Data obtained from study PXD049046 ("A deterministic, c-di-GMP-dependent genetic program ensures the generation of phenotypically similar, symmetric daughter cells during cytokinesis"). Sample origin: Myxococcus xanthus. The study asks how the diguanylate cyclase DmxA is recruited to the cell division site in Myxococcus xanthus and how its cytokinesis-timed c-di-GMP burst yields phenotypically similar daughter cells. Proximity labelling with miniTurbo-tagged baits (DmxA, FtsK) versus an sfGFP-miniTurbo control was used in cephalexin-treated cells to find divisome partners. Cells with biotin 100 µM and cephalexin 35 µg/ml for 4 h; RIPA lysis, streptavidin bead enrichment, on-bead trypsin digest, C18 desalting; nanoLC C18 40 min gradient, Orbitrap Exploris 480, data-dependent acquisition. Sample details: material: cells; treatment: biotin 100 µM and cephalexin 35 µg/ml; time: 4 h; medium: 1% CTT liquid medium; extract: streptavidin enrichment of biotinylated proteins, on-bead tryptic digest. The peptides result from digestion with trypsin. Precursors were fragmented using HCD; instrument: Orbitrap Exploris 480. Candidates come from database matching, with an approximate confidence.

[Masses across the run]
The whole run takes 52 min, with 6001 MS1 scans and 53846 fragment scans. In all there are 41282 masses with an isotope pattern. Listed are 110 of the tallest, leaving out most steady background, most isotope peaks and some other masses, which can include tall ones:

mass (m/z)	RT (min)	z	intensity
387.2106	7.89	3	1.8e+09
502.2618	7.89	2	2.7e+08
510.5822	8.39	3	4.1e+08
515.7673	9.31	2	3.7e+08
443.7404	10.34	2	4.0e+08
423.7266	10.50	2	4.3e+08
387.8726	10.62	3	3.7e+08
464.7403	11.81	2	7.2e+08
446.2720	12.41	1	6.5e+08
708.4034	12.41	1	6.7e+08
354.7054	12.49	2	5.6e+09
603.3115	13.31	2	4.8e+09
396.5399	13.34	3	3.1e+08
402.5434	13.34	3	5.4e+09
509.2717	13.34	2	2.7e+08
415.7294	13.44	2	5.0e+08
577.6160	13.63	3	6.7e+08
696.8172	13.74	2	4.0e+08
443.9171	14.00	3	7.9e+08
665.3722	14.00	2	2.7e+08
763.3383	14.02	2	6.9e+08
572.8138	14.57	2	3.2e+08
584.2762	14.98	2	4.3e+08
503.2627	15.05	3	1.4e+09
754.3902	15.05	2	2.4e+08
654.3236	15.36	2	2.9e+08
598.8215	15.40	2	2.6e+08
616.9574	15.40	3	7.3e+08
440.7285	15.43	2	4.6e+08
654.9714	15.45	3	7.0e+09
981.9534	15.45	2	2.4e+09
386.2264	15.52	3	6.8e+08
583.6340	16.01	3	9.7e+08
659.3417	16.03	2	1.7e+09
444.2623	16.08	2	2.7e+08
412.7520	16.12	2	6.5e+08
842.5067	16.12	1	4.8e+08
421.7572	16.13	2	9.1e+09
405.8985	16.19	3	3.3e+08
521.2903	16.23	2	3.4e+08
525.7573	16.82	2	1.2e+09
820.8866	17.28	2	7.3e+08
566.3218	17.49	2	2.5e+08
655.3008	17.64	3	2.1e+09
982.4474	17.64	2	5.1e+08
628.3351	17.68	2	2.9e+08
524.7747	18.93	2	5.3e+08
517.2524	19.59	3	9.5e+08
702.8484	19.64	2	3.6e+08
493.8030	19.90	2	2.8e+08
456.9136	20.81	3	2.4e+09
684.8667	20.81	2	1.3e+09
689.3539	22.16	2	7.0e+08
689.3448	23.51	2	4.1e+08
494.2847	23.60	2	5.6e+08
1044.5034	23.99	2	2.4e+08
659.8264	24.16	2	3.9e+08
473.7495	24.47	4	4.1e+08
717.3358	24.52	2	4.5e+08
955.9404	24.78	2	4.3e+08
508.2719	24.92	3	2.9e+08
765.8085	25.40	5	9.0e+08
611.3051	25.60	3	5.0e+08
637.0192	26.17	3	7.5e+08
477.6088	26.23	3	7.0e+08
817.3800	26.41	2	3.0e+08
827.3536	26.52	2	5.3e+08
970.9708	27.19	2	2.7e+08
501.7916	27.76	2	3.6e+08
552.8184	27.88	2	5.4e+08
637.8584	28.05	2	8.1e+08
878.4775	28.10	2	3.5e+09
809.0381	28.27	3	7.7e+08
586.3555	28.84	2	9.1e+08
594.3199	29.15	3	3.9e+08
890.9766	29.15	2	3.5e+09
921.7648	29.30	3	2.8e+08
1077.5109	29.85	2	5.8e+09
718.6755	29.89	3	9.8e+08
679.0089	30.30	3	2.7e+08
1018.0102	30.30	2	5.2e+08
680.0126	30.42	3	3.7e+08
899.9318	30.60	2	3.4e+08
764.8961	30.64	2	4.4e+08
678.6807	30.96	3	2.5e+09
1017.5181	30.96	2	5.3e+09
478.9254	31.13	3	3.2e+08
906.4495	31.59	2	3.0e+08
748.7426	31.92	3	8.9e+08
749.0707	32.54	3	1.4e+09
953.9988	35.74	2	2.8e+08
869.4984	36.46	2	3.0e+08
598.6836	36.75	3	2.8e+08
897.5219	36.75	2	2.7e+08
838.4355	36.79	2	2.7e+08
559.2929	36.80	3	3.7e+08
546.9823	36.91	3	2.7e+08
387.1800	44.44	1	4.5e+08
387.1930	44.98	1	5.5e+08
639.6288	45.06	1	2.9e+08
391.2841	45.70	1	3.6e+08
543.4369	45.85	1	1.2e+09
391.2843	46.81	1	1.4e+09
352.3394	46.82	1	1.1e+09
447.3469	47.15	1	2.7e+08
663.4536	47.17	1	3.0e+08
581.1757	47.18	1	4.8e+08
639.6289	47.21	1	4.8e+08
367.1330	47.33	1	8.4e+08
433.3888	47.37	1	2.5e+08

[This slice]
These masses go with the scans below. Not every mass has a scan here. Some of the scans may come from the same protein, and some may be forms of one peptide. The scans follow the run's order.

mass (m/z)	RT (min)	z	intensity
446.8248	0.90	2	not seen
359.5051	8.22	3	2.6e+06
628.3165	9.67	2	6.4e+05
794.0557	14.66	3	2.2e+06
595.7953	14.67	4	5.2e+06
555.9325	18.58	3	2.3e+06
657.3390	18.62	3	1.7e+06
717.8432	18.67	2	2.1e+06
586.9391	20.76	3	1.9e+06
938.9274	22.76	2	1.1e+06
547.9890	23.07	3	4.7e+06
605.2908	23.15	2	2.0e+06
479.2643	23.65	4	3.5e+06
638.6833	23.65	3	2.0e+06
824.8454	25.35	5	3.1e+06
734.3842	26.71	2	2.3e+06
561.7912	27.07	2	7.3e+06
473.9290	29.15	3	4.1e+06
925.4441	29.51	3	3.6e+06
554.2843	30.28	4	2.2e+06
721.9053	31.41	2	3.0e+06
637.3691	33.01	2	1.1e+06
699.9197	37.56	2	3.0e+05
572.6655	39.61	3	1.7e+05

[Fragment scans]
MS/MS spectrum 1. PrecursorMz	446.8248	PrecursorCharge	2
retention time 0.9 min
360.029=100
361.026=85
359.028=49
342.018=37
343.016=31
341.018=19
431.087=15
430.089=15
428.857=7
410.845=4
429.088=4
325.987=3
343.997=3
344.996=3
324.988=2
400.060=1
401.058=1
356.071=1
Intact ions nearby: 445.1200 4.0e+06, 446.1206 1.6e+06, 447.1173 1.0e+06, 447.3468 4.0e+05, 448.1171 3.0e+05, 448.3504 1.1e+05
Suggested sequence: not identified

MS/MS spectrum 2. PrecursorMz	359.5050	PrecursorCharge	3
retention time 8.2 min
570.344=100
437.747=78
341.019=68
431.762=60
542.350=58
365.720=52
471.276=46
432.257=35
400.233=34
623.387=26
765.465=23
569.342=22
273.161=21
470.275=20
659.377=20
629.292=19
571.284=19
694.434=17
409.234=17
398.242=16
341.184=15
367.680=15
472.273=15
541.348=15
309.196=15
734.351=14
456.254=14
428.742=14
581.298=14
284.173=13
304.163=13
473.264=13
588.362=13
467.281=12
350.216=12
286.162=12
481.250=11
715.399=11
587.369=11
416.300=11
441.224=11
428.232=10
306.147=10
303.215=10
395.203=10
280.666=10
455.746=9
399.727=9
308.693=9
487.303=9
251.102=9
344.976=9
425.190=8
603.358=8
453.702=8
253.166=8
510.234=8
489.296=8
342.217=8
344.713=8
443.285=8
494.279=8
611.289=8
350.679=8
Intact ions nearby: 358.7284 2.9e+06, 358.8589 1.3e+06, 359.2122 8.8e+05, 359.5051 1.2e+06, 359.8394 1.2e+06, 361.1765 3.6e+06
Suggested sequence: AVGDYDTHAK
Reliability: 0.90
Not ruled out: none close
Protein: Dihydroorotase (pyrC, Q1D6L8)
What each peak is:
570.344=100 <unknown>
437.747=78 <unknown>
341.019=68 <unknown>
431.762=60 <unknown>
542.350=58 <unknown>
365.720=52 <unknown>
471.276=46 <unknown>
432.257=35 <unknown>
400.233=34 <unknown>
623.387=26 <unknown>
765.465=23 <unknown>
569.342=22 <unknown>
273.161=21 <unknown>
470.275=20 <unknown>
659.377=20 <unknown>
629.292=19 <unknown>
571.284=19 <y(5)>
694.434=17 <unknown>
409.234=17 <unknown>
398.242=16 <unknown>
341.184=15 <unknown>
367.680=15 <y(6)^2>
472.273=15 <unknown>
541.348=15 <unknown>
309.196=15 <unknown>
734.351=14 <y(6)>
456.254=14 <y(4)>
428.742=14 <unknown>
581.298=14 <unknown>
284.173=13 <unknown>
304.163=13 <unknown>
473.264=13 <unknown>
588.362=13 <unknown>
467.281=12 <unknown>
350.216=12 <unknown>
286.162=12 <unknown>
481.250=11 <unknown>
715.399=11 <unknown>
587.369=11 <unknown>
416.300=11 <unknown>
441.224=11 <unknown>
428.232=10 <unknown>
306.147=10 <unknown>
303.215=10 <unknown>
395.203=10 <unknown>
280.666=10 <unknown>
455.746=9 <unknown>
399.727=9 <unknown>
308.693=9 <unknown>
487.303=9 <unknown>
251.102=9 <unknown>
344.976=9 <unknown>
425.190=8 <y(7)^2>
603.358=8 <unknown>
453.702=8 <y(8)^2>
253.166=8 <unknown>
510.234=8 <unknown>
489.296=8 <unknown>
342.217=8 <unknown>
344.713=8 <unknown>
443.285=8 <unknown>
494.279=8 <unknown>
611.289=8 <unknown>
350.679=8 <unknown>

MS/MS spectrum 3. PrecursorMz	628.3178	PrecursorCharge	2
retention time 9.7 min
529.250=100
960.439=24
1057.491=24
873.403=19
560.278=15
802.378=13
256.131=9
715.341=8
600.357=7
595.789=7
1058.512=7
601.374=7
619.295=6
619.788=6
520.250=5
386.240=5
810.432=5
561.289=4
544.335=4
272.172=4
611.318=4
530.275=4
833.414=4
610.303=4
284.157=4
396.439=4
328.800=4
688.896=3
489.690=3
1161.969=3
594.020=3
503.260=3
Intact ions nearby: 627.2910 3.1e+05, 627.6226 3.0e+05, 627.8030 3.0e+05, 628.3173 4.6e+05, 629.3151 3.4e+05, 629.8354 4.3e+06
Suggested sequence: VVPSASGEPQER
Reliability: 0.90
Not ruled out: none close
Protein: Molecular chaperone DnaJ (BHS09_15330, A0AAE6FZR9)
What each peak is:
529.250=100 <y(10)^2>
960.439=24 <y(9)>
1057.491=24 <y(10)>
873.403=19 <y(8)>
560.278=15 <unknown>
802.378=13 <y(7)>
256.131=9 <int PSA>
715.341=8 <y(6)>
600.357=7 <unknown>
595.789=7 <unknown>
1058.512=7 <unknown>
601.374=7 <unknown>
619.295=6 <unknown>
619.788=6 <unknown>
520.250=5 <y(10)-18^2>
386.240=5 <unknown>
810.432=5 <unknown>
561.289=4 <unknown>
544.335=4 <unknown>
272.172=4 <unknown>
611.318=4 <unknown>
530.275=4 <unknown>
833.414=4 <unknown>
610.303=4 <unknown>
284.157=4 <unknown>
396.439=4 <unknown>
328.800=4 <unknown>
688.896=3 <unknown>
489.690=3 <unknown>
1161.969=3 <unknown>
594.020=3 <unknown>
503.260=3 <unknown>

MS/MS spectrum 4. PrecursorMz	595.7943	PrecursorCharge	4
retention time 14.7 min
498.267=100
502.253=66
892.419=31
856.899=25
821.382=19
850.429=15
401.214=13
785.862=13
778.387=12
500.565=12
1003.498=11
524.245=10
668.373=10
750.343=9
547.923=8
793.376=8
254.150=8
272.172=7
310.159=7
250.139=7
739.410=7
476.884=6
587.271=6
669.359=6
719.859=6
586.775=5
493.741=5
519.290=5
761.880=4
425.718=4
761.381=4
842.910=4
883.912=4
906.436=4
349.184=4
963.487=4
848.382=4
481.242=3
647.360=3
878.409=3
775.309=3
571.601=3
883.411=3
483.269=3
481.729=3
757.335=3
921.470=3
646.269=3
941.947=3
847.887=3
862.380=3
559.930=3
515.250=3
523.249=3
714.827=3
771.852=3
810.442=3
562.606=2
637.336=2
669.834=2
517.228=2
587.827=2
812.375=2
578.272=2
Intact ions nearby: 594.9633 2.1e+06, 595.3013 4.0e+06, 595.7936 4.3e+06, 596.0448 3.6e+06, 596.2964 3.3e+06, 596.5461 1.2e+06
Suggested sequence: LPLMAAAAALAFWGC[Carbamidomethyl]SSNSANTR
Reliability: 0.60
Not ruled out: something unlisted - 0.40
Protein: Lipoprotein (BHS09_33860, A0AAE6G686), if the peptide is right
What each peak is:
498.267=100 <unknown>
502.253=66 <unknown>
892.419=31 <y(17)^2>
856.899=25 <y(16)^2>
821.382=19 <y(15)^2>
850.429=15 <unknown>
401.214=13 <unknown>
785.862=13 <y(14)^2>
778.387=12 <unknown>
500.565=12 <unknown>
1003.498=11 <unknown>
524.245=10 <unknown>
668.373=10 <unknown>
750.343=9 <unknown>
547.923=8 <unknown>
793.376=8 <unknown>
254.150=8 <unknown>
272.172=7 <unknown>
310.159=7 <unknown>
250.139=7 <unknown>
739.410=7 <unknown>
476.884=6 <unknown>
587.271=6 <unknown>
669.359=6 <unknown>
719.859=6 <unknown>
586.775=5 <unknown>
493.741=5 <unknown>
519.290=5 <unknown>
761.880=4 <unknown>
425.718=4 <unknown>
761.381=4 <unknown>
842.910=4 <unknown>
883.912=4 <y(17)-17^2>
906.436=4 <unknown>
349.184=4 <unknown>
963.487=4 <unknown>
848.382=4 <y(16)-17^2>
481.242=3 <unknown>
647.360=3 <unknown>
878.409=3 <unknown>
775.309=3 <unknown>
571.601=3 <unknown>
883.411=3 <y(17)-18^2>
483.269=3 <unknown>
481.729=3 <unknown>
757.335=3 <unknown>
921.470=3 <unknown>
646.269=3 <unknown>
941.947=3 <unknown>
847.887=3 <y(16)-18^2>
862.380=3 <unknown>
559.930=3 <unknown>
515.250=3 <unknown>
523.249=3 <unknown>
714.827=3 <unknown>
771.852=3 <unknown>
810.442=3 <unknown>
562.606=2 <unknown>
637.336=2 <unknown>
669.834=2 <unknown>
517.228=2 <unknown>
587.827=2 <unknown>
812.375=2 <y(15)-18^2>
578.272=2 <unknown>

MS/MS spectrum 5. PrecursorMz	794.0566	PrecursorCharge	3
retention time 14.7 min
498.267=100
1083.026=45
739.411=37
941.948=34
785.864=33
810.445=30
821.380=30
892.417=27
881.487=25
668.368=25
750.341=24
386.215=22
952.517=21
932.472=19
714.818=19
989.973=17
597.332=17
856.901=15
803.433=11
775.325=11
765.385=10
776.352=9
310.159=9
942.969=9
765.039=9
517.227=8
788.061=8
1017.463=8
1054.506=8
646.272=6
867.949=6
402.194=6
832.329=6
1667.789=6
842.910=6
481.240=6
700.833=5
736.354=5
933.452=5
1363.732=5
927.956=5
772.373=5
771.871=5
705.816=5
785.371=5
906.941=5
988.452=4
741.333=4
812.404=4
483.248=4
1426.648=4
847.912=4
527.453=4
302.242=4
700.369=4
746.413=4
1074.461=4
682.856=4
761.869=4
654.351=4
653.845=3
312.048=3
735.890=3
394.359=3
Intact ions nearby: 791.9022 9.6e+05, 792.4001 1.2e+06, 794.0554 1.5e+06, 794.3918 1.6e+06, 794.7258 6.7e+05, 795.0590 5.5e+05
Suggested sequence: LPLMAAAAALAFWGC[Carbamidomethyl]SSNSANTR
Reliability: 0.60
Not ruled out: something unlisted - 0.40
Protein: Lipoprotein (BHS09_33860, A0AAE6G686), if the peptide is right
What each peak is:
498.267=100 <unknown>
1083.026=45 <unknown>
739.411=37 <b(8)>
941.948=34 <unknown>
785.864=33 <y(14)^2>
810.445=30 <b(9)>
821.380=30 <y(15)^2>
892.417=27 <y(17)^2>
881.487=25 <unknown>
668.368=25 <b(7)>
750.341=24 <unknown>
386.215=22 <unknown>
952.517=21 <unknown>
932.472=19 <unknown>
714.818=19 <unknown>
989.973=17 <unknown>
597.332=17 <b(6)>
856.901=15 <y(16)^2>
803.433=11 <unknown>
775.325=11 <unknown>
765.385=10 <unknown>
776.352=9 <unknown>
310.159=9 <unknown>
942.969=9 <unknown>
765.039=9 <unknown>
517.227=8 <unknown>
788.061=8 <parent-18^3>
1017.463=8 <unknown>
1054.506=8 <unknown>
646.272=6 <unknown>
867.949=6 <unknown>
402.194=6 <unknown>
832.329=6 <unknown>
1667.789=6 <unknown>
842.910=6 <unknown>
481.240=6 <unknown>
700.833=5 <unknown>
736.354=5 <unknown>
933.452=5 <unknown>
1363.732=5 <unknown>
927.956=5 <unknown>
772.373=5 <unknown>
771.871=5 <unknown>
705.816=5 <unknown>
785.371=5 <unknown>
906.941=5 <unknown>
988.452=4 <unknown>
741.333=4 <unknown>
812.404=4 <unknown>
483.248=4 <unknown>
1426.648=4 <unknown>
847.912=4 <unknown>
527.453=4 <unknown>
302.242=4 <unknown>
700.369=4 <unknown>
746.413=4 <unknown>
1074.461=4 <unknown>
682.856=4 <unknown>
761.869=4 <unknown>
654.351=4 <unknown>
653.845=3 <unknown>
312.048=3 <unknown>
735.890=3 <unknown>
394.359=3 <unknown>

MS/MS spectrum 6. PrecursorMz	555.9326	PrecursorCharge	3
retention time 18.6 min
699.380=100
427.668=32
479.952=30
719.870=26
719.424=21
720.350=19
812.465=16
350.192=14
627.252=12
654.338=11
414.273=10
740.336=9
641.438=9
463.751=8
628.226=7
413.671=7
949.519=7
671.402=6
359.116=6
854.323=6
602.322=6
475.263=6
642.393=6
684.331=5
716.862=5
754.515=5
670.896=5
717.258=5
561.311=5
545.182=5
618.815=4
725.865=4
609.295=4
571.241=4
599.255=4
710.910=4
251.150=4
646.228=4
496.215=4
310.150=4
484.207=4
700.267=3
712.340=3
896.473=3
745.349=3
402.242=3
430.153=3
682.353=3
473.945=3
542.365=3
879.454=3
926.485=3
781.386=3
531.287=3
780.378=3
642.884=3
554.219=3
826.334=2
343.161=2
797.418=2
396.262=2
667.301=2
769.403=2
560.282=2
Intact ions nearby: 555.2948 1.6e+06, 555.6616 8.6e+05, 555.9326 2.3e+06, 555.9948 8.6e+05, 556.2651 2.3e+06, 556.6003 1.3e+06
Suggested sequence: none found

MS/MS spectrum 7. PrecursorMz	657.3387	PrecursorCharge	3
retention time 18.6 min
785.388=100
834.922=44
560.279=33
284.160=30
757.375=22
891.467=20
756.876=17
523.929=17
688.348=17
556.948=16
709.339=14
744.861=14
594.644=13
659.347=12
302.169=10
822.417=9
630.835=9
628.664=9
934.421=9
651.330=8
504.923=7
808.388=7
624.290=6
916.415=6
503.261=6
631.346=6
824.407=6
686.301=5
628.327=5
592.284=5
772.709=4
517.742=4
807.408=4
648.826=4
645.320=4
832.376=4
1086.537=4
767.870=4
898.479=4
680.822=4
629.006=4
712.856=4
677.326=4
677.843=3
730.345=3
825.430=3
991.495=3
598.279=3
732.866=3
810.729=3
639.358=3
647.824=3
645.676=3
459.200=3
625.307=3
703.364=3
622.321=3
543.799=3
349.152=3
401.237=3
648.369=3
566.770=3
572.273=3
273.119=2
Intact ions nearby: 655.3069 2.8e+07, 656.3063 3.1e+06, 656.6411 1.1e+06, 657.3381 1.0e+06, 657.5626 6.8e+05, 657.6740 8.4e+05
Suggested sequence: none found

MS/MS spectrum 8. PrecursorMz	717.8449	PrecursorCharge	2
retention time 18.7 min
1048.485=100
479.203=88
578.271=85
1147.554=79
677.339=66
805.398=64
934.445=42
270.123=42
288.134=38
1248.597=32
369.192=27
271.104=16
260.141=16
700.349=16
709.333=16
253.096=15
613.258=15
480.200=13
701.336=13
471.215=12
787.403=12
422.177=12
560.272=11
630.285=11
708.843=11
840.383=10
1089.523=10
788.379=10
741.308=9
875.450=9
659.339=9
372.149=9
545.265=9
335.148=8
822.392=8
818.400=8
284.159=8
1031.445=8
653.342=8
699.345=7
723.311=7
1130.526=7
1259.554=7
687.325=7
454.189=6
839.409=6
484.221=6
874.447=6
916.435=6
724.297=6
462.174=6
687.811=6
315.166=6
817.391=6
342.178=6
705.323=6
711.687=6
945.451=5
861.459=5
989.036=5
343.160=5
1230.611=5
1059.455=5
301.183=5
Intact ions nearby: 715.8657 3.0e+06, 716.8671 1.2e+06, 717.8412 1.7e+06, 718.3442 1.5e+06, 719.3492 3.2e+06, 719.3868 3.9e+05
Suggested sequence: WTVNEQVVGSC[Carbamidomethyl]R
Reliability: 0.99
Not ruled out: none close
Protein: 5'-nucleotidase family protein (MXAN_2661, Q1D8Z3)
What each peak is:
1048.485=100 <y(9)>
479.203=88 <y(4)>
578.271=85 <y(5)>
1147.554=79 <y(10)>
677.339=66 <y(6)>
805.398=64 <y(7)>
934.445=42 <y(8)>
270.123=42 <b(2)-18>
288.134=38 <b(2)>
1248.597=32 <y(11)>
369.192=27 <b(3)-18>
271.104=16 <unknown>
260.141=16 <a(2)>
700.349=16 <unknown>
709.333=16 <parent-17^2>
253.096=15 <unknown>
613.258=15 <b(5)-17>
480.200=13 <unknown>
701.336=13 <unknown>
471.215=12 <unknown>
787.403=12 <unknown>
422.177=12 <y(3)>
560.272=11 <unknown>
630.285=11 <b(5)>
708.843=11 <parent-18^2>
840.383=10 <b(7)-17>
1089.523=10 <unknown>
788.379=10 <y(7)-17>
741.308=9 <unknown>
875.450=9 <unknown>
659.339=9 <unknown>
372.149=9 <int NEQ>
545.265=9 <unknown>
335.148=8 <y(2)>
822.392=8 <unknown>
818.400=8 <unknown>
284.159=8 <unknown>
1031.445=8 <unknown>
653.342=8 <unknown>
699.345=7 <unknown>
723.311=7 <unknown>
1130.526=7 <y(10)-17>
1259.554=7 <unknown>
687.325=7 <unknown>
454.189=6 <unknown>
839.409=6 <b(7)-18>
484.221=6 <b(4)-17>
874.447=6 <unknown>
916.435=6 <y(8)-18>
724.297=6 <unknown>
462.174=6 <y(4)-17>
687.811=6 <unknown>
315.166=6 <int TVN>
817.391=6 <unknown>
342.178=6 <unknown>
705.323=6 <unknown>
711.687=6 <unknown>
945.451=5 <unknown>
861.459=5 <unknown>
989.036=5 <unknown>
343.160=5 <int VNE>
1230.611=5 <unknown>
1059.455=5 <unknown>
301.183=5 <unknown>

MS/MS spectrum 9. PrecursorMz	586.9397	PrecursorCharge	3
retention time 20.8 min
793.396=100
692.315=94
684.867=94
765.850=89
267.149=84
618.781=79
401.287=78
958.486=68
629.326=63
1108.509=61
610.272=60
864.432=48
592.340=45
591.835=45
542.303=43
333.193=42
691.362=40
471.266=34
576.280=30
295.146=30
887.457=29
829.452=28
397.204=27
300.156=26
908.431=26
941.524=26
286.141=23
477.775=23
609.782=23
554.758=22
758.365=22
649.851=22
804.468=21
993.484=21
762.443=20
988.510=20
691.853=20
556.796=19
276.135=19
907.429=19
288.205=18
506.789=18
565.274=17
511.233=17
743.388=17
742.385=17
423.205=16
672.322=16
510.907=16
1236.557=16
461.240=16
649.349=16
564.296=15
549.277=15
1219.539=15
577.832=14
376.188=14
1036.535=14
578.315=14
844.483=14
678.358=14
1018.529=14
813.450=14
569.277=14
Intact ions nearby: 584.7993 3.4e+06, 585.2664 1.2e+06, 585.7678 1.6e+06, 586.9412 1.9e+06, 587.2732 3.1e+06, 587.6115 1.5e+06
Suggested sequence: DIFFQDEAPKGHGSGPG
Reliability: 0.99
Not ruled out: none close
Protein: succinate dehydrogenase (sdhB, Q1D6J0)
What each peak is:
793.396=100 <y(9)>
692.315=94 <y(14)^2>
684.867=94 <unknown>
765.850=89 <y(15)^2>
267.149=84 <unknown>
618.781=79 <y(13)^2>
401.287=78 <unknown>
958.486=68 <unknown>
629.326=63 <unknown>
1108.509=61 <y(12)>
610.272=60 <y(13)-17^2>
864.432=48 <y(10)>
592.340=45 <unknown>
591.835=45 <unknown>
542.303=43 <unknown>
333.193=42 <unknown>
691.362=40 <unknown>
471.266=34 <unknown>
576.280=30 <unknown>
295.146=30 <unknown>
887.457=29 <unknown>
829.452=28 <unknown>
397.204=27 <y(9)^2>
300.156=26 <unknown>
908.431=26 <unknown>
941.524=26 <unknown>
286.141=23 <unknown>
477.775=23 <unknown>
609.782=23 <y(13)-18^2>
554.758=22 <y(12)^2>
758.365=22 <unknown>
649.851=22 <unknown>
804.468=21 <unknown>
993.484=21 <y(11)>
762.443=20 <unknown>
988.510=20 <unknown>
691.853=20 <unknown>
556.796=19 <unknown>
276.135=19 <unknown>
907.429=19 <unknown>
288.205=18 <unknown>
506.789=18 <unknown>
565.274=17 <unknown>
511.233=17 <y(6)>
743.388=17 <unknown>
742.385=17 <unknown>
423.205=16 <int FFQ>
672.322=16 <unknown>
510.907=16 <y(15)^3>
1236.557=16 <y(13)>
461.240=16 <unknown>
649.349=16 <unknown>
564.296=15 <unknown>
549.277=15 <unknown>
1219.539=15 <y(13)-17>
577.832=14 <unknown>
376.188=14 <b(3)>
1036.535=14 <unknown>
578.315=14 <unknown>
844.483=14 <unknown>
678.358=14 <unknown>
1018.529=14 <unknown>
813.450=14 <unknown>
569.277=14 <unknown>

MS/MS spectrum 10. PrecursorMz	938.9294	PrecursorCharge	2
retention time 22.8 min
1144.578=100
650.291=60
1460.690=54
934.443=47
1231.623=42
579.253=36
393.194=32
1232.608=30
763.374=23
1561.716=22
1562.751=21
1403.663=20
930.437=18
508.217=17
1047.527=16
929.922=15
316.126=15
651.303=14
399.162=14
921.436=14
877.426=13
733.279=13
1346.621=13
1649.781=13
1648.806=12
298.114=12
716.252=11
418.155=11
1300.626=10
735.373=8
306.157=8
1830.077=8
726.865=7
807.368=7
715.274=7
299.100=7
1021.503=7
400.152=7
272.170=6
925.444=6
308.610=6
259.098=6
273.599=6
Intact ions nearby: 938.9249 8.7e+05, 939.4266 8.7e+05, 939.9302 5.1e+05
Suggested sequence: NNSTGGDSPLGNIAADSMR
Reliability: 0.99
Not ruled out: none close
Protein: 5'-nucleotidase family protein (MXAN_2661, Q1D8Z3)
What each peak is:
1144.578=100 <y(11)>
650.291=60 <y(6)>
1460.690=54 <y(15)>
934.443=47 <y(9)>
1231.623=42 <y(12)>
579.253=36 <y(5)>
393.194=32 <y(3)>
1232.608=30 <unknown>
763.374=23 <y(7)>
1561.716=22 <y(16)>
1562.751=21 <unknown>
1403.663=20 <y(14)>
930.437=18 <unknown>
508.217=17 <y(4)>
1047.527=16 <y(10)>
929.922=15 <parent-18^2>
316.126=15 <b(3)>
651.303=14 <unknown>
399.162=14 <b(4)-18>
921.436=14 <unknown>
877.426=13 <y(8)>
733.279=13 <b(8)>
1346.621=13 <y(13)>
1649.781=13 <unknown>
1648.806=12 <unknown>
298.114=12 <b(3)-18>
716.252=11 <b(8)-17>
418.155=11 <unknown>
1300.626=10 <unknown>
735.373=8 <unknown>
306.157=8 <y(2)>
1830.077=8 <unknown>
726.865=7 <unknown>
807.368=7 <unknown>
715.274=7 <b(8)-18>
299.100=7 <b(3)-17>
1021.503=7 <unknown>
400.152=7 <b(4)-17>
272.170=6 <unknown>
925.444=6 <unknown>
308.610=6 <unknown>
259.098=6 <unknown>
273.599=6 <unknown>

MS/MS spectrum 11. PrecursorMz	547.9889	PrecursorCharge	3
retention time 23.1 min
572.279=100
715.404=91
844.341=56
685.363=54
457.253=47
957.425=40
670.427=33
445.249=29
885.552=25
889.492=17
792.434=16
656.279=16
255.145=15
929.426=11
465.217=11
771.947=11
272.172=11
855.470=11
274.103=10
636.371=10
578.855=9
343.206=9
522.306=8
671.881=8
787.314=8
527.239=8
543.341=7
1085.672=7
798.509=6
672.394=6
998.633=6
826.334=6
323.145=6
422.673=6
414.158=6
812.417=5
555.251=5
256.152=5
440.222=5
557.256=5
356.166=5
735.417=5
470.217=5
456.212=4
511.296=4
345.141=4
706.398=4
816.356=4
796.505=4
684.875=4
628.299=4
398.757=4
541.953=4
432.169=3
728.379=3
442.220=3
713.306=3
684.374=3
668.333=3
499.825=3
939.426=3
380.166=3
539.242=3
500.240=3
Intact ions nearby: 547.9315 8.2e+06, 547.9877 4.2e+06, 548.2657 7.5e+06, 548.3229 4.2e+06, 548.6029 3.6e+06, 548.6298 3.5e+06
Suggested sequence: VISADASISKPLTALR
Reliability: 0.99
Not ruled out: none close
Protein: Beta-ketoacyl synthase family protein (MXAN_5868, Q1D018)
What each peak is:
572.279=100 <unknown>
715.404=91 <y(14)^2>
844.341=56 <unknown>
685.363=54 <unknown>
457.253=47 <unknown>
957.425=40 <unknown>
670.427=33 <y(6)>
445.249=29 <unknown>
885.552=25 <y(8)>
889.492=17 <unknown>
792.434=16 <unknown>
656.279=16 <unknown>
255.145=15 <unknown>
929.426=11 <unknown>
465.217=11 <unknown>
771.947=11 <y(15)^2>
272.172=11 <unknown>
855.470=11 <unknown>
274.103=10 <int SAD>
636.371=10 <y(12)^2>
578.855=9 <y(11)^2>
343.206=9 <unknown>
522.306=8 <unknown>
671.881=8 <y(13)^2>
787.314=8 <unknown>
527.239=8 <unknown>
543.341=7 <y(10)^2>
1085.672=7 <y(10)>
798.509=6 <y(7)>
672.394=6 <unknown>
998.633=6 <y(9)>
826.334=6 <unknown>
323.145=6 <unknown>
422.673=6 <unknown>
414.158=6 <unknown>
812.417=5 <unknown>
555.251=5 <unknown>
256.152=5 <unknown>
440.222=5 <unknown>
557.256=5 <unknown>
356.166=5 <unknown>
735.417=5 <unknown>
470.217=5 <unknown>
456.212=4 <unknown>
511.296=4 <unknown>
345.141=4 <int SADA>
706.398=4 <y(14)-18^2>
816.356=4 <unknown>
796.505=4 <unknown>
684.875=4 <unknown>
628.299=4 <unknown>
398.757=4 <unknown>
541.953=4 <unknown>
432.169=3 <unknown>
728.379=3 <unknown>
442.220=3 <unknown>
713.306=3 <unknown>
684.374=3 <unknown>
668.333=3 <unknown>
499.825=3 <y(9)^2>
939.426=3 <unknown>
380.166=3 <unknown>
539.242=3 <unknown>
500.240=3 <unknown>
Apparently also in the isolation window: AGGHFGEMGLIDNAPR [z=3] - y(2) (272.172); b(4) (323.145); y(3) (343.206); y(4) (457.253); b(5) (470.217); b(6) (527.239); y(5) (572.279); b(7) (656.279); y(6) (685.363); b(9) (844.341); y(8) (855.470); b(10) (957.425)

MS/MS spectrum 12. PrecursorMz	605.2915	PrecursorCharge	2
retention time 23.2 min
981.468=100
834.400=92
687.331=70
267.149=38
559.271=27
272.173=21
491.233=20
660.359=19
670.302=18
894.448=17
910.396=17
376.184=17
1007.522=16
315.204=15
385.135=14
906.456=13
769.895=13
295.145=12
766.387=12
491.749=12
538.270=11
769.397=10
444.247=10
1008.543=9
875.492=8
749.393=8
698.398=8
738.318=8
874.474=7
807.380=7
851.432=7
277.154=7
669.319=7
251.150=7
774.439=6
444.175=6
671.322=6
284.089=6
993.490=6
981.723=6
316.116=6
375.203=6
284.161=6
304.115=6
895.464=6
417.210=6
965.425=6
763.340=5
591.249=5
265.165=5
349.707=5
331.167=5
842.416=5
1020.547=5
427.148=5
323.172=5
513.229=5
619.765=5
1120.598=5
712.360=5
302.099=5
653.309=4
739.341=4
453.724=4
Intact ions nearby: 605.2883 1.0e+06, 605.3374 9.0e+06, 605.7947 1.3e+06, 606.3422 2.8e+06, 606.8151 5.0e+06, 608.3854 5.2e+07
Compared with scan 9, the neutral mass is about 549.23 Da lighter. Recurring here: scan 9's b(3). Moved by the same mass, divided by the ion's charge: that scan's y(10) to 315.204 (y(3) here), y(11) to 444.247 (y(4) here), y(12) to 559.271 (y(5) here), y(13) to 687.331 (y(6) here), y(15)^2 to 491.233 (y(8)^2 here).
Suggested sequence: DIFFQDEAPK
Reliability: 0.99
Not ruled out: none close
Protein: succinate dehydrogenase (sdhB, Q1D6J0)
What each peak is:
981.468=100 <y(8)>
834.400=92 <y(7)>
687.331=70 <y(6)>
267.149=38 <int FF-28>
559.271=27 <y(5)>
272.173=21 <unknown>
491.233=20 <y(8)^2>
660.359=19 <unknown>
670.302=18 <y(6)-17>
894.448=17 <unknown>
910.396=17 <unknown>
376.184=17 <b(3)>
1007.522=16 <unknown>
315.204=15 <y(3)>
385.135=14 <unknown>
906.456=13 <unknown>
769.895=13 <unknown>
295.145=12 <int FF>
766.387=12 <unknown>
491.749=12 <unknown>
538.270=11 <unknown>
769.397=10 <unknown>
444.247=10 <y(4)>
1008.543=9 <unknown>
875.492=8 <unknown>
749.393=8 <unknown>
698.398=8 <unknown>
738.318=8 <unknown>
874.474=7 <unknown>
807.380=7 <unknown>
851.432=7 <unknown>
277.154=7 <unknown>
669.319=7 <y(6)-18>
251.150=7 <unknown>
774.439=6 <unknown>
444.175=6 <int QDEA>
671.322=6 <unknown>
284.089=6 <unknown>
993.490=6 <unknown>
981.723=6 <unknown>
316.116=6 <int DEA>
375.203=6 <unknown>
284.161=6 <unknown>
304.115=6 <unknown>
895.464=6 <unknown>
417.210=6 <unknown>
965.425=6 <unknown>
763.340=5 <unknown>
591.249=5 <unknown>
265.165=5 <unknown>
349.707=5 <unknown>
331.167=5 <unknown>
842.416=5 <unknown>
1020.547=5 <unknown>
427.148=5 <unknown>
323.172=5 <unknown>
513.229=5 <unknown>
619.765=5 <unknown>
1120.598=5 <unknown>
712.360=5 <unknown>
302.099=5 <unknown>
653.309=4 <unknown>
739.341=4 <unknown>
453.724=4 <unknown>

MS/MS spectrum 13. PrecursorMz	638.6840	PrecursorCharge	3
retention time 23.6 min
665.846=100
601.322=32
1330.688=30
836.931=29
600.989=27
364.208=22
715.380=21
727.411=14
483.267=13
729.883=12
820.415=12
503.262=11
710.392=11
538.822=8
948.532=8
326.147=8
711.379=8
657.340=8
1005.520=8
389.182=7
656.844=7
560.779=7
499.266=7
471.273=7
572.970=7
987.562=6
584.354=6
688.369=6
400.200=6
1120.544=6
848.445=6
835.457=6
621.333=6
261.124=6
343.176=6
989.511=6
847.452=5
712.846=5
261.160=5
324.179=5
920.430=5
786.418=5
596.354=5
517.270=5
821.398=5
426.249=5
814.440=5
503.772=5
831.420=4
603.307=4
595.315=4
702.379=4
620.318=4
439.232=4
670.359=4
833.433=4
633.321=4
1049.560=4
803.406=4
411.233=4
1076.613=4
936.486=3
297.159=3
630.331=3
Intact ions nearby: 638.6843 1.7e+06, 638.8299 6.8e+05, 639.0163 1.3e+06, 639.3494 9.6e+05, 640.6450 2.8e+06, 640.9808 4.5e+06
Suggested sequence: IKGWVPIDGTHNLGPGPR
Reliability: 0.99
Not ruled out: none close
Protein: succinate dehydrogenase (sdhB, Q1D6J0)
What each peak is:
665.846=100 <y(13)^2>
601.322=32 <y(17)^3 13C>
1330.688=30 <y(13)>
836.931=29 <y(16)^2>
600.989=27 <y(17)^3>
364.208=22 <unknown>
715.380=21 <y(14)^2>
727.411=14 <unknown>
483.267=13 <y(5)>
729.883=12 <unknown>
820.415=12 <unknown>
503.262=11 <y(10)^2>
710.392=11 <y(7)>
538.822=8 <unknown>
948.532=8 <b(9)-18>
326.147=8 <unknown>
711.379=8 <unknown>
657.340=8 <y(13)-17^2>
1005.520=8 <y(10)>
389.182=7 <unknown>
656.844=7 <y(13)-18^2>
560.779=7 <y(11)^2>
499.266=7 <unknown>
471.273=7 <int KGWV>
572.970=7 <unknown>
987.562=6 <unknown>
584.354=6 <b(5)>
688.369=6 <unknown>
400.200=6 <unknown>
1120.544=6 <y(11)>
848.445=6 <unknown>
835.457=6 <unknown>
621.333=6 <unknown>
261.124=6 <unknown>
343.176=6 <int GWV>
989.511=6 <unknown>
847.452=5 <y(8)>
712.846=5 <unknown>
261.160=5 <unknown>
324.179=5 <unknown>
920.430=5 <unknown>
786.418=5 <unknown>
596.354=5 <y(6)>
517.270=5 <unknown>
821.398=5 <unknown>
426.249=5 <y(4)>
814.440=5 <unknown>
503.772=5 <unknown>
831.420=4 <unknown>
603.307=4 <unknown>
595.315=4 <unknown>
702.379=4 <unknown>
620.318=4 <unknown>
439.232=4 <unknown>
670.359=4 <unknown>
833.433=4 <unknown>
633.321=4 <unknown>
1049.560=4 <unknown>
803.406=4 <unknown>
411.233=4 <unknown>
1076.613=4 <unknown>
936.486=3 <unknown>
297.159=3 <unknown>
630.331=3 <unknown>

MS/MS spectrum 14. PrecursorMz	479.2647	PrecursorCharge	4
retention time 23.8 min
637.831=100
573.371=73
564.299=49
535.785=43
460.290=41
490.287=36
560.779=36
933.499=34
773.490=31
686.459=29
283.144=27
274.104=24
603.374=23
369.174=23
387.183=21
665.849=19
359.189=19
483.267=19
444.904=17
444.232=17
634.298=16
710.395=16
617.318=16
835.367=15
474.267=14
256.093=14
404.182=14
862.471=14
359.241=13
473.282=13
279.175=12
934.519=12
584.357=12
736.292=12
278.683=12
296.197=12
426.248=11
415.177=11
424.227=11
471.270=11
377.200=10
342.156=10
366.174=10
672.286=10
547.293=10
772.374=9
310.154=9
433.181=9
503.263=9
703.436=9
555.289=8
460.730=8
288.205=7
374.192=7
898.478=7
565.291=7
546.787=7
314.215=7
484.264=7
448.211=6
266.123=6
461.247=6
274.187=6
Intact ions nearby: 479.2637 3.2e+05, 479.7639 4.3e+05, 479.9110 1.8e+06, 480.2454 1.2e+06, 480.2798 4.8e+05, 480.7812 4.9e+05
The same neutral mass as scan 13, in a different charge state and at about the same time. The peaks in common include that scan's b(5), y(4), y(5), y(7), y(10)^2, y(11)^2 and y(13)^2.
Suggested sequence: IKGWVPIDGTHNLGPGPR
Reliability: 0.90
Not ruled out: none close
Protein: succinate dehydrogenase (sdhB, Q1D6J0)
What each peak is:
637.831=100 <unknown>
573.371=73 <unknown>
564.299=49 <unknown>
535.785=43 <unknown>
460.290=41 <unknown>
490.287=36 <unknown>
560.779=36 <y(11)^2>
933.499=34 <unknown>
773.490=31 <unknown>
686.459=29 <unknown>
283.144=27 <unknown>
274.104=24 <unknown>
603.374=23 <unknown>
369.174=23 <unknown>
387.183=21 <unknown>
665.849=19 <y(13)^2>
359.189=19 <unknown>
483.267=19 <y(5)>
444.904=17 <unknown>
444.232=17 <y(13)^3>
634.298=16 <unknown>
710.395=16 <y(7)>
617.318=16 <y(12)^2>
835.367=15 <unknown>
474.267=14 <unknown>
256.093=14 <unknown>
404.182=14 <unknown>
862.471=14 <unknown>
359.241=13 <unknown>
473.282=13 <unknown>
279.175=12 <unknown>
934.519=12 <unknown>
584.357=12 <b(5)>
736.292=12 <unknown>
278.683=12 <unknown>
296.197=12 <unknown>
426.248=11 <y(4)>
415.177=11 <unknown>
424.227=11 <y(8)^2>
471.270=11 <unknown>
377.200=10 <unknown>
342.156=10 <unknown>
366.174=10 <unknown>
672.286=10 <unknown>
547.293=10 <unknown>
772.374=9 <unknown>
310.154=9 <unknown>
433.181=9 <unknown>
503.263=9 <y(10)^2>
703.436=9 <unknown>
555.289=8 <unknown>
460.730=8 <unknown>
288.205=7 <unknown>
374.192=7 <y(11)^3>
898.478=7 <unknown>
565.291=7 <unknown>
546.787=7 <unknown>
314.215=7 <unknown>
484.264=7 <unknown>
448.211=6 <unknown>
266.123=6 <unknown>
461.247=6 <unknown>
274.187=6 <unknown>
Apparently also in the isolation window: YFGHAC[Carbamidomethyl]VLLETK [z=3] - y(3) (377.200); y(4) (490.287); y(5) (603.374); b(6) (736.292); y(7) (862.471)

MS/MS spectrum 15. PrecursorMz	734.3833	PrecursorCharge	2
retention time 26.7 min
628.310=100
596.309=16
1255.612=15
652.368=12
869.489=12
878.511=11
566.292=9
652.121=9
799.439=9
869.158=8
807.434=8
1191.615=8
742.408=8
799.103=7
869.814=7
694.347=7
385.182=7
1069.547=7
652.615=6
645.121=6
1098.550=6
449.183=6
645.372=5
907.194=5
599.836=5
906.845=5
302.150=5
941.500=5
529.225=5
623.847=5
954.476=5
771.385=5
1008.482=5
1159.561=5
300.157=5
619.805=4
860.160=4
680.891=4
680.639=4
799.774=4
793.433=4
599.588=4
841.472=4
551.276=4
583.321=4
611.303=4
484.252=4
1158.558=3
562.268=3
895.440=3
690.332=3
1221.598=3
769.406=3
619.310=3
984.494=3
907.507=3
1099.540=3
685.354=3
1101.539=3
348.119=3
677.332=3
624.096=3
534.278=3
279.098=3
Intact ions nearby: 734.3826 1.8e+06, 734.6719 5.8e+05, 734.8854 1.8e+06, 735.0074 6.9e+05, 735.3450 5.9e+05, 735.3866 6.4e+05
Suggested sequence: IADVGAGLGYFTQR
Reliability: 0.90
Not ruled out: none close
Protein: Class I SAM-dependent methyltransferase (HNV28_22735, A0A7Y4MT08)
What each peak is:
628.310=100 <unknown>
596.309=16 <unknown>
1255.612=15 <unknown>
652.368=12 <unknown>
869.489=12 <unknown>
878.511=11 <unknown>
566.292=9 <b(7)-18>
652.121=9 <unknown>
799.439=9 <unknown>
869.158=8 <unknown>
807.434=8 <unknown>
1191.615=8 <unknown>
742.408=8 <unknown>
799.103=7 <unknown>
869.814=7 <unknown>
694.347=7 <unknown>
385.182=7 <unknown>
1069.547=7 <y(10)>
652.615=6 <unknown>
645.121=6 <unknown>
1098.550=6 <unknown>
449.183=6 <unknown>
645.372=5 <unknown>
907.194=5 <unknown>
599.836=5 <unknown>
906.845=5 <unknown>
302.150=5 <unknown>
941.500=5 <y(8)>
529.225=5 <unknown>
623.847=5 <unknown>
954.476=5 <unknown>
771.385=5 <y(6)>
1008.482=5 <unknown>
1159.561=5 <unknown>
300.157=5 <b(3)>
619.805=4 <unknown>
860.160=4 <unknown>
680.891=4 <unknown>
680.639=4 <unknown>
799.774=4 <unknown>
793.433=4 <unknown>
599.588=4 <unknown>
841.472=4 <unknown>
551.276=4 <unknown>
583.321=4 <unknown>
611.303=4 <unknown>
484.252=4 <unknown>
1158.558=3 <unknown>
562.268=3 <unknown>
895.440=3 <unknown>
690.332=3 <unknown>
1221.598=3 <unknown>
769.406=3 <unknown>
619.310=3 <unknown>
984.494=3 <unknown>
907.507=3 <unknown>
1099.540=3 <unknown>
685.354=3 <unknown>
1101.539=3 <unknown>
348.119=3 <unknown>
677.332=3 <unknown>
624.096=3 <unknown>
534.278=3 <unknown>
279.098=3 <unknown>

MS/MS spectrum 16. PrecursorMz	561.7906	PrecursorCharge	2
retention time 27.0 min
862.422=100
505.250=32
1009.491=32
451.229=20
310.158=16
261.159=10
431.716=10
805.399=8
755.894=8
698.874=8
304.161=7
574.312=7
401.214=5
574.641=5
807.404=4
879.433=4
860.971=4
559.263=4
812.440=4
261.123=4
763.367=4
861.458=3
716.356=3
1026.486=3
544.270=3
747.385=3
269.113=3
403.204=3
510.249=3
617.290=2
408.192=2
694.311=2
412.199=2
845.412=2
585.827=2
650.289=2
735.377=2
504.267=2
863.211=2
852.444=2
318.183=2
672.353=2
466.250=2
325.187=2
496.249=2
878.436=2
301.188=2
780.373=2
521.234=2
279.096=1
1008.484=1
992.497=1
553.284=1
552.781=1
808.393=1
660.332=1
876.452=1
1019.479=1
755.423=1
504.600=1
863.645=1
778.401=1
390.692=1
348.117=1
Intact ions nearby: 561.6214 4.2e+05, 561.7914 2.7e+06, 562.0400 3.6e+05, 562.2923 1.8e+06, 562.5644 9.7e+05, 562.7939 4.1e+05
Suggested sequence: LFGK[Biotin]FER
Reliability: 0.90
Not ruled out: none close
Protein: histidine kinase (BHS09_34985, A0AAE6G6E6)
What each peak is:
862.422=100 <y(5)>
505.250=32 <y(6)^2>
1009.491=32 <y(6)>
451.229=20 <y(3)>
310.158=16 <unknown>
261.159=10 <b(2)>
431.716=10 <y(5)^2>
805.399=8 <y(4)>
755.894=8 <unknown>
698.874=8 <unknown>
304.161=7 <y(2)>
574.312=7 <unknown>
401.214=5 <unknown>
574.641=5 <unknown>
807.404=4 <unknown>
879.433=4 <unknown>
860.971=4 <unknown>
559.263=4 <unknown>
812.440=4 <unknown>
261.123=4 <unknown>
763.367=4 <unknown>
861.458=3 <unknown>
716.356=3 <unknown>
1026.486=3 <unknown>
544.270=3 <unknown>
747.385=3 <unknown>
269.113=3 <unknown>
403.204=3 <y(4)^2>
510.249=3 <unknown>
617.290=2 <unknown>
408.192=2 <unknown>
694.311=2 <unknown>
412.199=2 <int GK[Biotin]>
845.412=2 <unknown>
585.827=2 <unknown>
650.289=2 <unknown>
735.377=2 <unknown>
504.267=2 <unknown>
863.211=2 <unknown>
852.444=2 <unknown>
318.183=2 <b(3)>
672.353=2 <b(4)>
466.250=2 <unknown>
325.187=2 <unknown>
496.249=2 <unknown>
878.436=2 <unknown>
301.188=2 <unknown>
780.373=2 <unknown>
521.234=2 <unknown>
279.096=1 <unknown>
1008.484=1 <unknown>
992.497=1 <unknown>
553.284=1 <parent-18^2 13C>
552.781=1 <parent-18^2>
808.393=1 <unknown>
660.332=1 <unknown>
876.452=1 <unknown>
1019.479=1 <unknown>
755.423=1 <unknown>
504.600=1 <unknown>
863.645=1 <unknown>
778.401=1 <unknown>
390.692=1 <unknown>
348.117=1 <unknown>

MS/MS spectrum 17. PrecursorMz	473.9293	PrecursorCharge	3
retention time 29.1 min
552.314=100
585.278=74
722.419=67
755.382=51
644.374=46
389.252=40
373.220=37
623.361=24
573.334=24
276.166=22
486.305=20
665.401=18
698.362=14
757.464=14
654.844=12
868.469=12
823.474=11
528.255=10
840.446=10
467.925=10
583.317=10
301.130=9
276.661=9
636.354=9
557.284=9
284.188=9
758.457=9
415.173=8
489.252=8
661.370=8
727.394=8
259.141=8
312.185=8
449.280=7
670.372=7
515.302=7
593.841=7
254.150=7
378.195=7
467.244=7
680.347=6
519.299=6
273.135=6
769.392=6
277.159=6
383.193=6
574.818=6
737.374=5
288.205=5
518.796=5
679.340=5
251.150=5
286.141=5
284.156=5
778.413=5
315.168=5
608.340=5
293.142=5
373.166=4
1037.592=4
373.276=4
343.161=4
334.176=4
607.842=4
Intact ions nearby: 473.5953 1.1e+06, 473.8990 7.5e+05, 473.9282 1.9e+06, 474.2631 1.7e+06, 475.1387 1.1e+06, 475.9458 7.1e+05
Suggested sequence: HYGGLGLGLYITR
Reliability: 0.99
Not ruled out: none close
Protein: histidine kinase (BHS09_34985, A0AAE6G6E6)
What each peak is:
552.314=100 <y(4)>
585.278=74 <b(6)>
722.419=67 <y(6)>
755.382=51 <b(8)>
644.374=46 <unknown>
389.252=40 <y(3)>
373.220=37 <unknown>
623.361=24 <unknown>
573.334=24 <unknown>
276.166=22 <y(2)>
486.305=20 <unknown>
665.401=18 <y(5)>
698.362=14 <b(7)>
757.464=14 <unknown>
654.844=12 <unknown>
868.469=12 <b(9)>
823.474=11 <unknown>
528.255=10 <b(5)>
840.446=10 <unknown>
467.925=10 <parent-18^3>
583.317=10 <unknown>
301.130=9 <b(2)>
276.661=9 <y(4)^2>
636.354=9 <unknown>
557.284=9 <a(6)>
284.188=9 <unknown>
758.457=9 <unknown>
415.173=8 <b(4)>
489.252=8 <unknown>
661.370=8 <unknown>
727.394=8 <a(8)>
259.141=8 <y(2)-17>
312.185=8 <unknown>
449.280=7 <unknown>
670.372=7 <a(7)>
515.302=7 <unknown>
593.841=7 <unknown>
254.150=7 <unknown>
378.195=7 <b(8)^2>
467.244=7 <unknown>
680.347=6 <b(7)-18>
519.299=6 <unknown>
273.135=6 <a(2)>
769.392=6 <unknown>
277.159=6 <unknown>
383.193=6 <unknown>
574.818=6 <unknown>
737.374=5 <b(8)-18>
288.205=5 <unknown>
518.796=5 <unknown>
679.340=5 <unknown>
251.150=5 <unknown>
286.141=5 <unknown>
284.156=5 <unknown>
778.413=5 <unknown>
315.168=5 <unknown>
608.340=5 <unknown>
293.142=5 <b(6)^2>
373.166=4 <unknown>
1037.592=4 <unknown>
373.276=4 <unknown>
343.161=4 <unknown>
334.176=4 <int GLY>
607.842=4 <unknown>

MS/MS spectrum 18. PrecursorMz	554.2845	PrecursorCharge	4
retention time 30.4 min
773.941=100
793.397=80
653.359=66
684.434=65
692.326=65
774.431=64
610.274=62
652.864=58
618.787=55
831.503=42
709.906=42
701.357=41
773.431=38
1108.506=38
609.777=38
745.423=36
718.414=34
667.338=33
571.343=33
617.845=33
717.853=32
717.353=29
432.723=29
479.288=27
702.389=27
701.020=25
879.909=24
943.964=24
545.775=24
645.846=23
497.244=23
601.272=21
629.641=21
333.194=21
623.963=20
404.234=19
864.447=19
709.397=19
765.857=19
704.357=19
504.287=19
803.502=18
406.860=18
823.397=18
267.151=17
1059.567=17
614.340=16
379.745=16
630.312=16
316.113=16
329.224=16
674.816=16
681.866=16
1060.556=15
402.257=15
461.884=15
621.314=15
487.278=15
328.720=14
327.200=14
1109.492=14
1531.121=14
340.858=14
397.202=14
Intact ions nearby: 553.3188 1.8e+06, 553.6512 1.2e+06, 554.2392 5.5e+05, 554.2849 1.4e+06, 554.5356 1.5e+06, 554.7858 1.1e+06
Against scan 9, this peptide measures about 455.31 Da heavier. Recurring here: scan 9's y(9), y(9)^2, y(10), y(12), y(13)^2, y(14)^2 and y(15)^2. Shifted by that mass: scan 9's b(3) to 831.503 (b(7) here).
Suggested sequence: LTIKDIFFQDEAPKGHGSGPG
Reliability: 0.99
Not ruled out: none close
Protein: succinate dehydrogenase (sdhB, Q1D6J0)
What each peak is:
773.941=100 <unknown>
793.397=80 <y(9)>
653.359=66 <unknown>
684.434=65 <b(6)>
692.326=65 <y(14)^2>
774.431=64 <unknown>
610.274=62 <y(13)-17^2>
652.864=58 <unknown>
618.787=55 <y(13)^2>
831.503=42 <b(7)>
709.906=42 <unknown>
701.357=41 <y(20)^3 13C>
773.431=38 <unknown>
1108.506=38 <y(12)>
609.777=38 <y(13)-18^2>
745.423=36 <unknown>
718.414=34 <unknown>
667.338=33 <y(19)^3>
571.343=33 <b(5)>
617.845=33 <unknown>
717.853=32 <unknown>
717.353=29 <unknown>
432.723=29 <y(10)^2>
479.288=27 <unknown>
702.389=27 <unknown>
701.020=25 <y(20)^3>
879.909=24 <y(17)^2>
943.964=24 <y(18)^2>
545.775=24 <unknown>
645.846=23 <unknown>
497.244=23 <y(11)^2>
601.272=21 <unknown>
629.641=21 <y(18)^3>
333.194=21 <unknown>
623.963=20 <unknown>
404.234=19 <unknown>
864.447=19 <y(10)>
709.397=19 <unknown>
765.857=19 <y(15)^2>
704.357=19 <unknown>
504.287=19 <int KDIF>
803.502=18 <a(7)>
406.860=18 <unknown>
823.397=18 <unknown>
267.151=17 <unknown>
1059.567=17 <unknown>
614.340=16 <unknown>
379.745=16 <unknown>
630.312=16 <unknown>
316.113=16 <unknown>
329.224=16 <unknown>
674.816=16 <unknown>
681.866=16 <unknown>
1060.556=15 <unknown>
402.257=15 <unknown>
461.884=15 <y(14)^3>
621.314=15 <unknown>
487.278=15 <unknown>
328.720=14 <unknown>
327.200=14 <unknown>
1109.492=14 <unknown>
1531.121=14 <unknown>
340.858=14 <unknown>
397.202=14 <y(9)^2>

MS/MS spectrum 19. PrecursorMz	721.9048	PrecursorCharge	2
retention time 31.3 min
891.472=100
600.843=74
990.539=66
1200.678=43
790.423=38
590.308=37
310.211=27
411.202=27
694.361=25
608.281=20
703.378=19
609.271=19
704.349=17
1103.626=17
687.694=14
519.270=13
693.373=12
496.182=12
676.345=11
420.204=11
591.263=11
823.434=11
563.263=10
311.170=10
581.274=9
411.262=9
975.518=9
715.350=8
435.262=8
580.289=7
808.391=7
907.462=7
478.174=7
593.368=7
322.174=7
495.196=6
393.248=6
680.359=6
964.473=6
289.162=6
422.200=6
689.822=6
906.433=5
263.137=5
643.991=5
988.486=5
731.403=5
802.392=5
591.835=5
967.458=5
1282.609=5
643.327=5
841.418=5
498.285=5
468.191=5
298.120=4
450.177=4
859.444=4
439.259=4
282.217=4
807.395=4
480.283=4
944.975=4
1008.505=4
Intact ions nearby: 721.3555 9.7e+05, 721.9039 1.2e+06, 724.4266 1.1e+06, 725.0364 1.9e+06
Suggested sequence: EIPLVTSIAVMNR
Reliability: 0.99
Not ruled out: none close
Protein: succinate dehydrogenase (sdhB, Q1D6J0)
What each peak is:
891.472=100 <y(8)>
600.843=74 <y(11)^2>
990.539=66 <y(9)>
1200.678=43 <y(11)>
790.423=38 <y(7)>
590.308=37 <y(5)>
310.211=27 <int PLV>
411.202=27 <unknown>
694.361=25 <unknown>
608.281=20 <unknown>
703.378=19 <unknown>
609.271=19 <unknown>
704.349=17 <unknown>
1103.626=17 <y(10)>
687.694=14 <unknown>
519.270=13 <y(4)>
693.373=12 <unknown>
496.182=12 <unknown>
676.345=11 <unknown>
420.204=11 <y(3)>
591.263=11 <unknown>
823.434=11 <unknown>
563.263=10 <unknown>
311.170=10 <unknown>
581.274=9 <unknown>
411.262=9 <int PLVT>
975.518=9 <unknown>
715.350=8 <unknown>
435.262=8 <b(4)-18>
580.289=7 <unknown>
808.391=7 <unknown>
907.462=7 <unknown>
478.174=7 <unknown>
593.368=7 <unknown>
322.174=7 <b(3)-18>
495.196=6 <unknown>
393.248=6 <unknown>
680.359=6 <unknown>
964.473=6 <unknown>
289.162=6 <y(2)>
422.200=6 <unknown>
689.822=6 <unknown>
906.433=5 <unknown>
263.137=5 <unknown>
643.991=5 <unknown>
988.486=5 <unknown>
731.403=5 <unknown>
802.392=5 <unknown>
591.835=5 <y(11)-18^2>
967.458=5 <unknown>
1282.609=5 <unknown>
643.327=5 <unknown>
841.418=5 <unknown>
498.285=5 <unknown>
468.191=5 <unknown>
298.120=4 <unknown>
450.177=4 <unknown>
859.444=4 <unknown>
439.259=4 <unknown>
282.217=4 <unknown>
807.395=4 <unknown>
480.283=4 <unknown>
944.975=4 <unknown>
1008.505=4 <unknown>

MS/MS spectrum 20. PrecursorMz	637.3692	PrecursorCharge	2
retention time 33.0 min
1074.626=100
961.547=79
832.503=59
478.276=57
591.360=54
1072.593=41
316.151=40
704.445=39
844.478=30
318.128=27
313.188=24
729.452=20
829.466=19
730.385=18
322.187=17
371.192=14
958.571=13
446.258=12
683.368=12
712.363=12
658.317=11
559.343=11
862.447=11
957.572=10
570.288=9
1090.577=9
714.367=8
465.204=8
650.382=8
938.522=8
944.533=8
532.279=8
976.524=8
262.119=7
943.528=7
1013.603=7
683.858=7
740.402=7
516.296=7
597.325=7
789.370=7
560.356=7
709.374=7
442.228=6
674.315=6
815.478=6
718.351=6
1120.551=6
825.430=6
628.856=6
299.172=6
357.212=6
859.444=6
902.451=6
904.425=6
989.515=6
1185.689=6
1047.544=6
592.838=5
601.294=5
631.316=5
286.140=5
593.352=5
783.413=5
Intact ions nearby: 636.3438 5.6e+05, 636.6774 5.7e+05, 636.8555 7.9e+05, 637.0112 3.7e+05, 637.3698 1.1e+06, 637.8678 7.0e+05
Suggested sequence: AQLEQIIGVFR
Reliability: 0.99
Not ruled out: none close
Protein: Uncharacterized protein (MXAN_4602, Q1D3K3)
What each peak is:
1074.626=100 <y(9)>
961.547=79 <y(8)>
832.503=59 <y(7)>
478.276=57 <y(4)>
591.360=54 <y(5)>
1072.593=41 <unknown>
316.151=40 <unknown>
704.445=39 <y(6)>
844.478=30 <unknown>
318.128=27 <unknown>
313.188=24 <b(3)>
729.452=20 <unknown>
829.466=19 <unknown>
730.385=18 <unknown>
322.187=17 <y(2)>
371.192=14 <int QLE>
958.571=13 <unknown>
446.258=12 <unknown>
683.368=12 <b(6)>
712.363=12 <unknown>
658.317=11 <unknown>
559.343=11 <unknown>
862.447=11 <unknown>
957.572=10 <unknown>
570.288=9 <b(5)>
1090.577=9 <unknown>
714.367=8 <unknown>
465.204=8 <unknown>
650.382=8 <unknown>
938.522=8 <unknown>
944.533=8 <y(8)-18 13C>
532.279=8 <unknown>
976.524=8 <unknown>
262.119=7 <unknown>
943.528=7 <y(8)-18>
1013.603=7 <unknown>
683.858=7 <unknown>
740.402=7 <unknown>
516.296=7 <unknown>
597.325=7 <unknown>
789.370=7 <unknown>
560.356=7 <unknown>
709.374=7 <unknown>
442.228=6 <b(4)>
674.315=6 <unknown>
815.478=6 <y(7)-17>
718.351=6 <unknown>
1120.551=6 <unknown>
825.430=6 <unknown>
628.856=6 <parent-17^2>
299.172=6 <unknown>
357.212=6 <unknown>
859.444=6 <unknown>
902.451=6 <unknown>
904.425=6 <unknown>
989.515=6 <unknown>
1185.689=6 <unknown>
1047.544=6 <unknown>
592.838=5 <y(10)-18^2>
601.294=5 <unknown>
631.316=5 <unknown>
286.140=5 <unknown>
593.352=5 <unknown>
783.413=5 <unknown>
Apparently also in the isolation window: SLDLDGIIAEVK [z=2] - b(3) (316.151); y(4) (446.258); y(5) (559.343); b(7) (714.367); y(7) (729.452); y(8) (844.478); y(10) (1072.593)

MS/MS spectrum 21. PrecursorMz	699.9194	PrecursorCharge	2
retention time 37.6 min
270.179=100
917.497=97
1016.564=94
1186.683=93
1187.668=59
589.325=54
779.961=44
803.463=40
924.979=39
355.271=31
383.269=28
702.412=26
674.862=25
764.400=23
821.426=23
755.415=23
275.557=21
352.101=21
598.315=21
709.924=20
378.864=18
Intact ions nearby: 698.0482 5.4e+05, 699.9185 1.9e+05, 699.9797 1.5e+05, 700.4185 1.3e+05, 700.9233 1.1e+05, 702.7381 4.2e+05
Suggested sequence: LVGLVNTLLDVSR
Reliability: 0.99
Not ruled out: none close
Protein: histidine kinase (BHS09_34985, A0AAE6G6E6)
What each peak is:
270.179=100 <b(3)>
917.497=97 <y(8)>
1016.564=94 <y(9)>
1186.683=93 <y(11)>
1187.668=59 <unknown>
589.325=54 <y(5)>
779.961=44 <unknown>
803.463=40 <y(7)>
924.979=39 <unknown>
355.271=31 <a(4)>
383.269=28 <b(4)>
702.412=26 <y(6)>
674.862=25 <unknown>
764.400=23 <unknown>
821.426=23 <unknown>
755.415=23 <unknown>
275.557=21 <unknown>
352.101=21 <unknown>
598.315=21 <unknown>
709.924=20 <unknown>
378.864=18 <unknown>

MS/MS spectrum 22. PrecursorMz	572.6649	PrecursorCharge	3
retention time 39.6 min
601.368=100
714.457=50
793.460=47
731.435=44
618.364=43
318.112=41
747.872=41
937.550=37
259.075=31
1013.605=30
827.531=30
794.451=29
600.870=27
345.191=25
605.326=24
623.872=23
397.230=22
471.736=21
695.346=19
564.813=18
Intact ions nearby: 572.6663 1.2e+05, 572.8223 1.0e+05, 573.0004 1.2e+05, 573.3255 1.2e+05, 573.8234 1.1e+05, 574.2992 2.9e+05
Suggested sequence: not identified

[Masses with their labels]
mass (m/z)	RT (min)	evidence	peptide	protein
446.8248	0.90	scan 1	unknown	-
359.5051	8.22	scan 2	AVGDYDTHAK	pyrC
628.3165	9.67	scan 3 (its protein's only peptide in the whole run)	VVPSASGEPQER	Molecular chaperone DnaJ (A0AAE6FZR9) (rests on one peptide)
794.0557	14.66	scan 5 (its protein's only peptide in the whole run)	LPLMAAAAALAFWGC[Carbamidomethyl]SSNSANTR (uncertain)	Lipoprotein (A0AAE6G686), if the peptide is right (rests on one peptide)
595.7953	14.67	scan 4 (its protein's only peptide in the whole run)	LPLMAAAAALAFWGC[Carbamidomethyl]SSNSANTR (uncertain)	Lipoprotein (A0AAE6G686), if the peptide is right (rests on one peptide)
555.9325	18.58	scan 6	unknown	-
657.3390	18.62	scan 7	unknown	-
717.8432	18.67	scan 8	WTVNEQVVGSC[Carbamidomethyl]R	5'-nucleotidase family protein (Q1D8Z3)
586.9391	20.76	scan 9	DIFFQDEAPKGHGSGPG	sdhB
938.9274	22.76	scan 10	NNSTGGDSPLGNIAADSMR	5'-nucleotidase family protein (Q1D8Z3)
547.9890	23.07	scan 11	VISADASISKPLTALR	Beta-ketoacyl synthase family protein (Q1D018)
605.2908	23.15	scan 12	DIFFQDEAPK	sdhB
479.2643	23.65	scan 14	IKGWVPIDGTHNLGPGPR	sdhB
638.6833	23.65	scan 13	IKGWVPIDGTHNLGPGPR	sdhB
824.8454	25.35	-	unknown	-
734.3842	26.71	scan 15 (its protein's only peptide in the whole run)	IADVGAGLGYFTQR	Class I SAM-dependent methyltransferase (A0A7Y4MT08) (rests on one peptide)
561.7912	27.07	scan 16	LFGK[Biotin]FER	histidine kinase (A0AAE6G6E6)
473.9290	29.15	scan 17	HYGGLGLGLYITR	histidine kinase (A0AAE6G6E6)
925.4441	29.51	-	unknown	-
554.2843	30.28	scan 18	LTIKDIFFQDEAPKGHGSGPG	sdhB
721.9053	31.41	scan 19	EIPLVTSIAVMNR	sdhB
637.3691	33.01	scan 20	AQLEQIIGVFR	Uncharacterized protein (Q1D3K3)
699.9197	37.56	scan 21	LVGLVNTLLDVSR	histidine kinase (A0AAE6G6E6)
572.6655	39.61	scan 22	unknown	-

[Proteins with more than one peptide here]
- Scans 8 and 10: 2 peptides of 5'-nucleotidase family protein (MXAN_2661, Q1D8Z3). These scans cover residues 443-461 and 680-691 of its 794 residues.
- Scans 9, 12, 13, 14, 18 and 19: 5 peptides of succinate dehydrogenase (sdhB, Q1D6J0). These scans cover residues 130-147, 232-244 and 249-269 of its 269 residues.
- Scans 16, 17 and 21: 3 peptides of histidine kinase (BHS09_34985, A0AAE6G6E6). These scans cover residues 205-217, 321-327 and 333-345 of its 386 residues.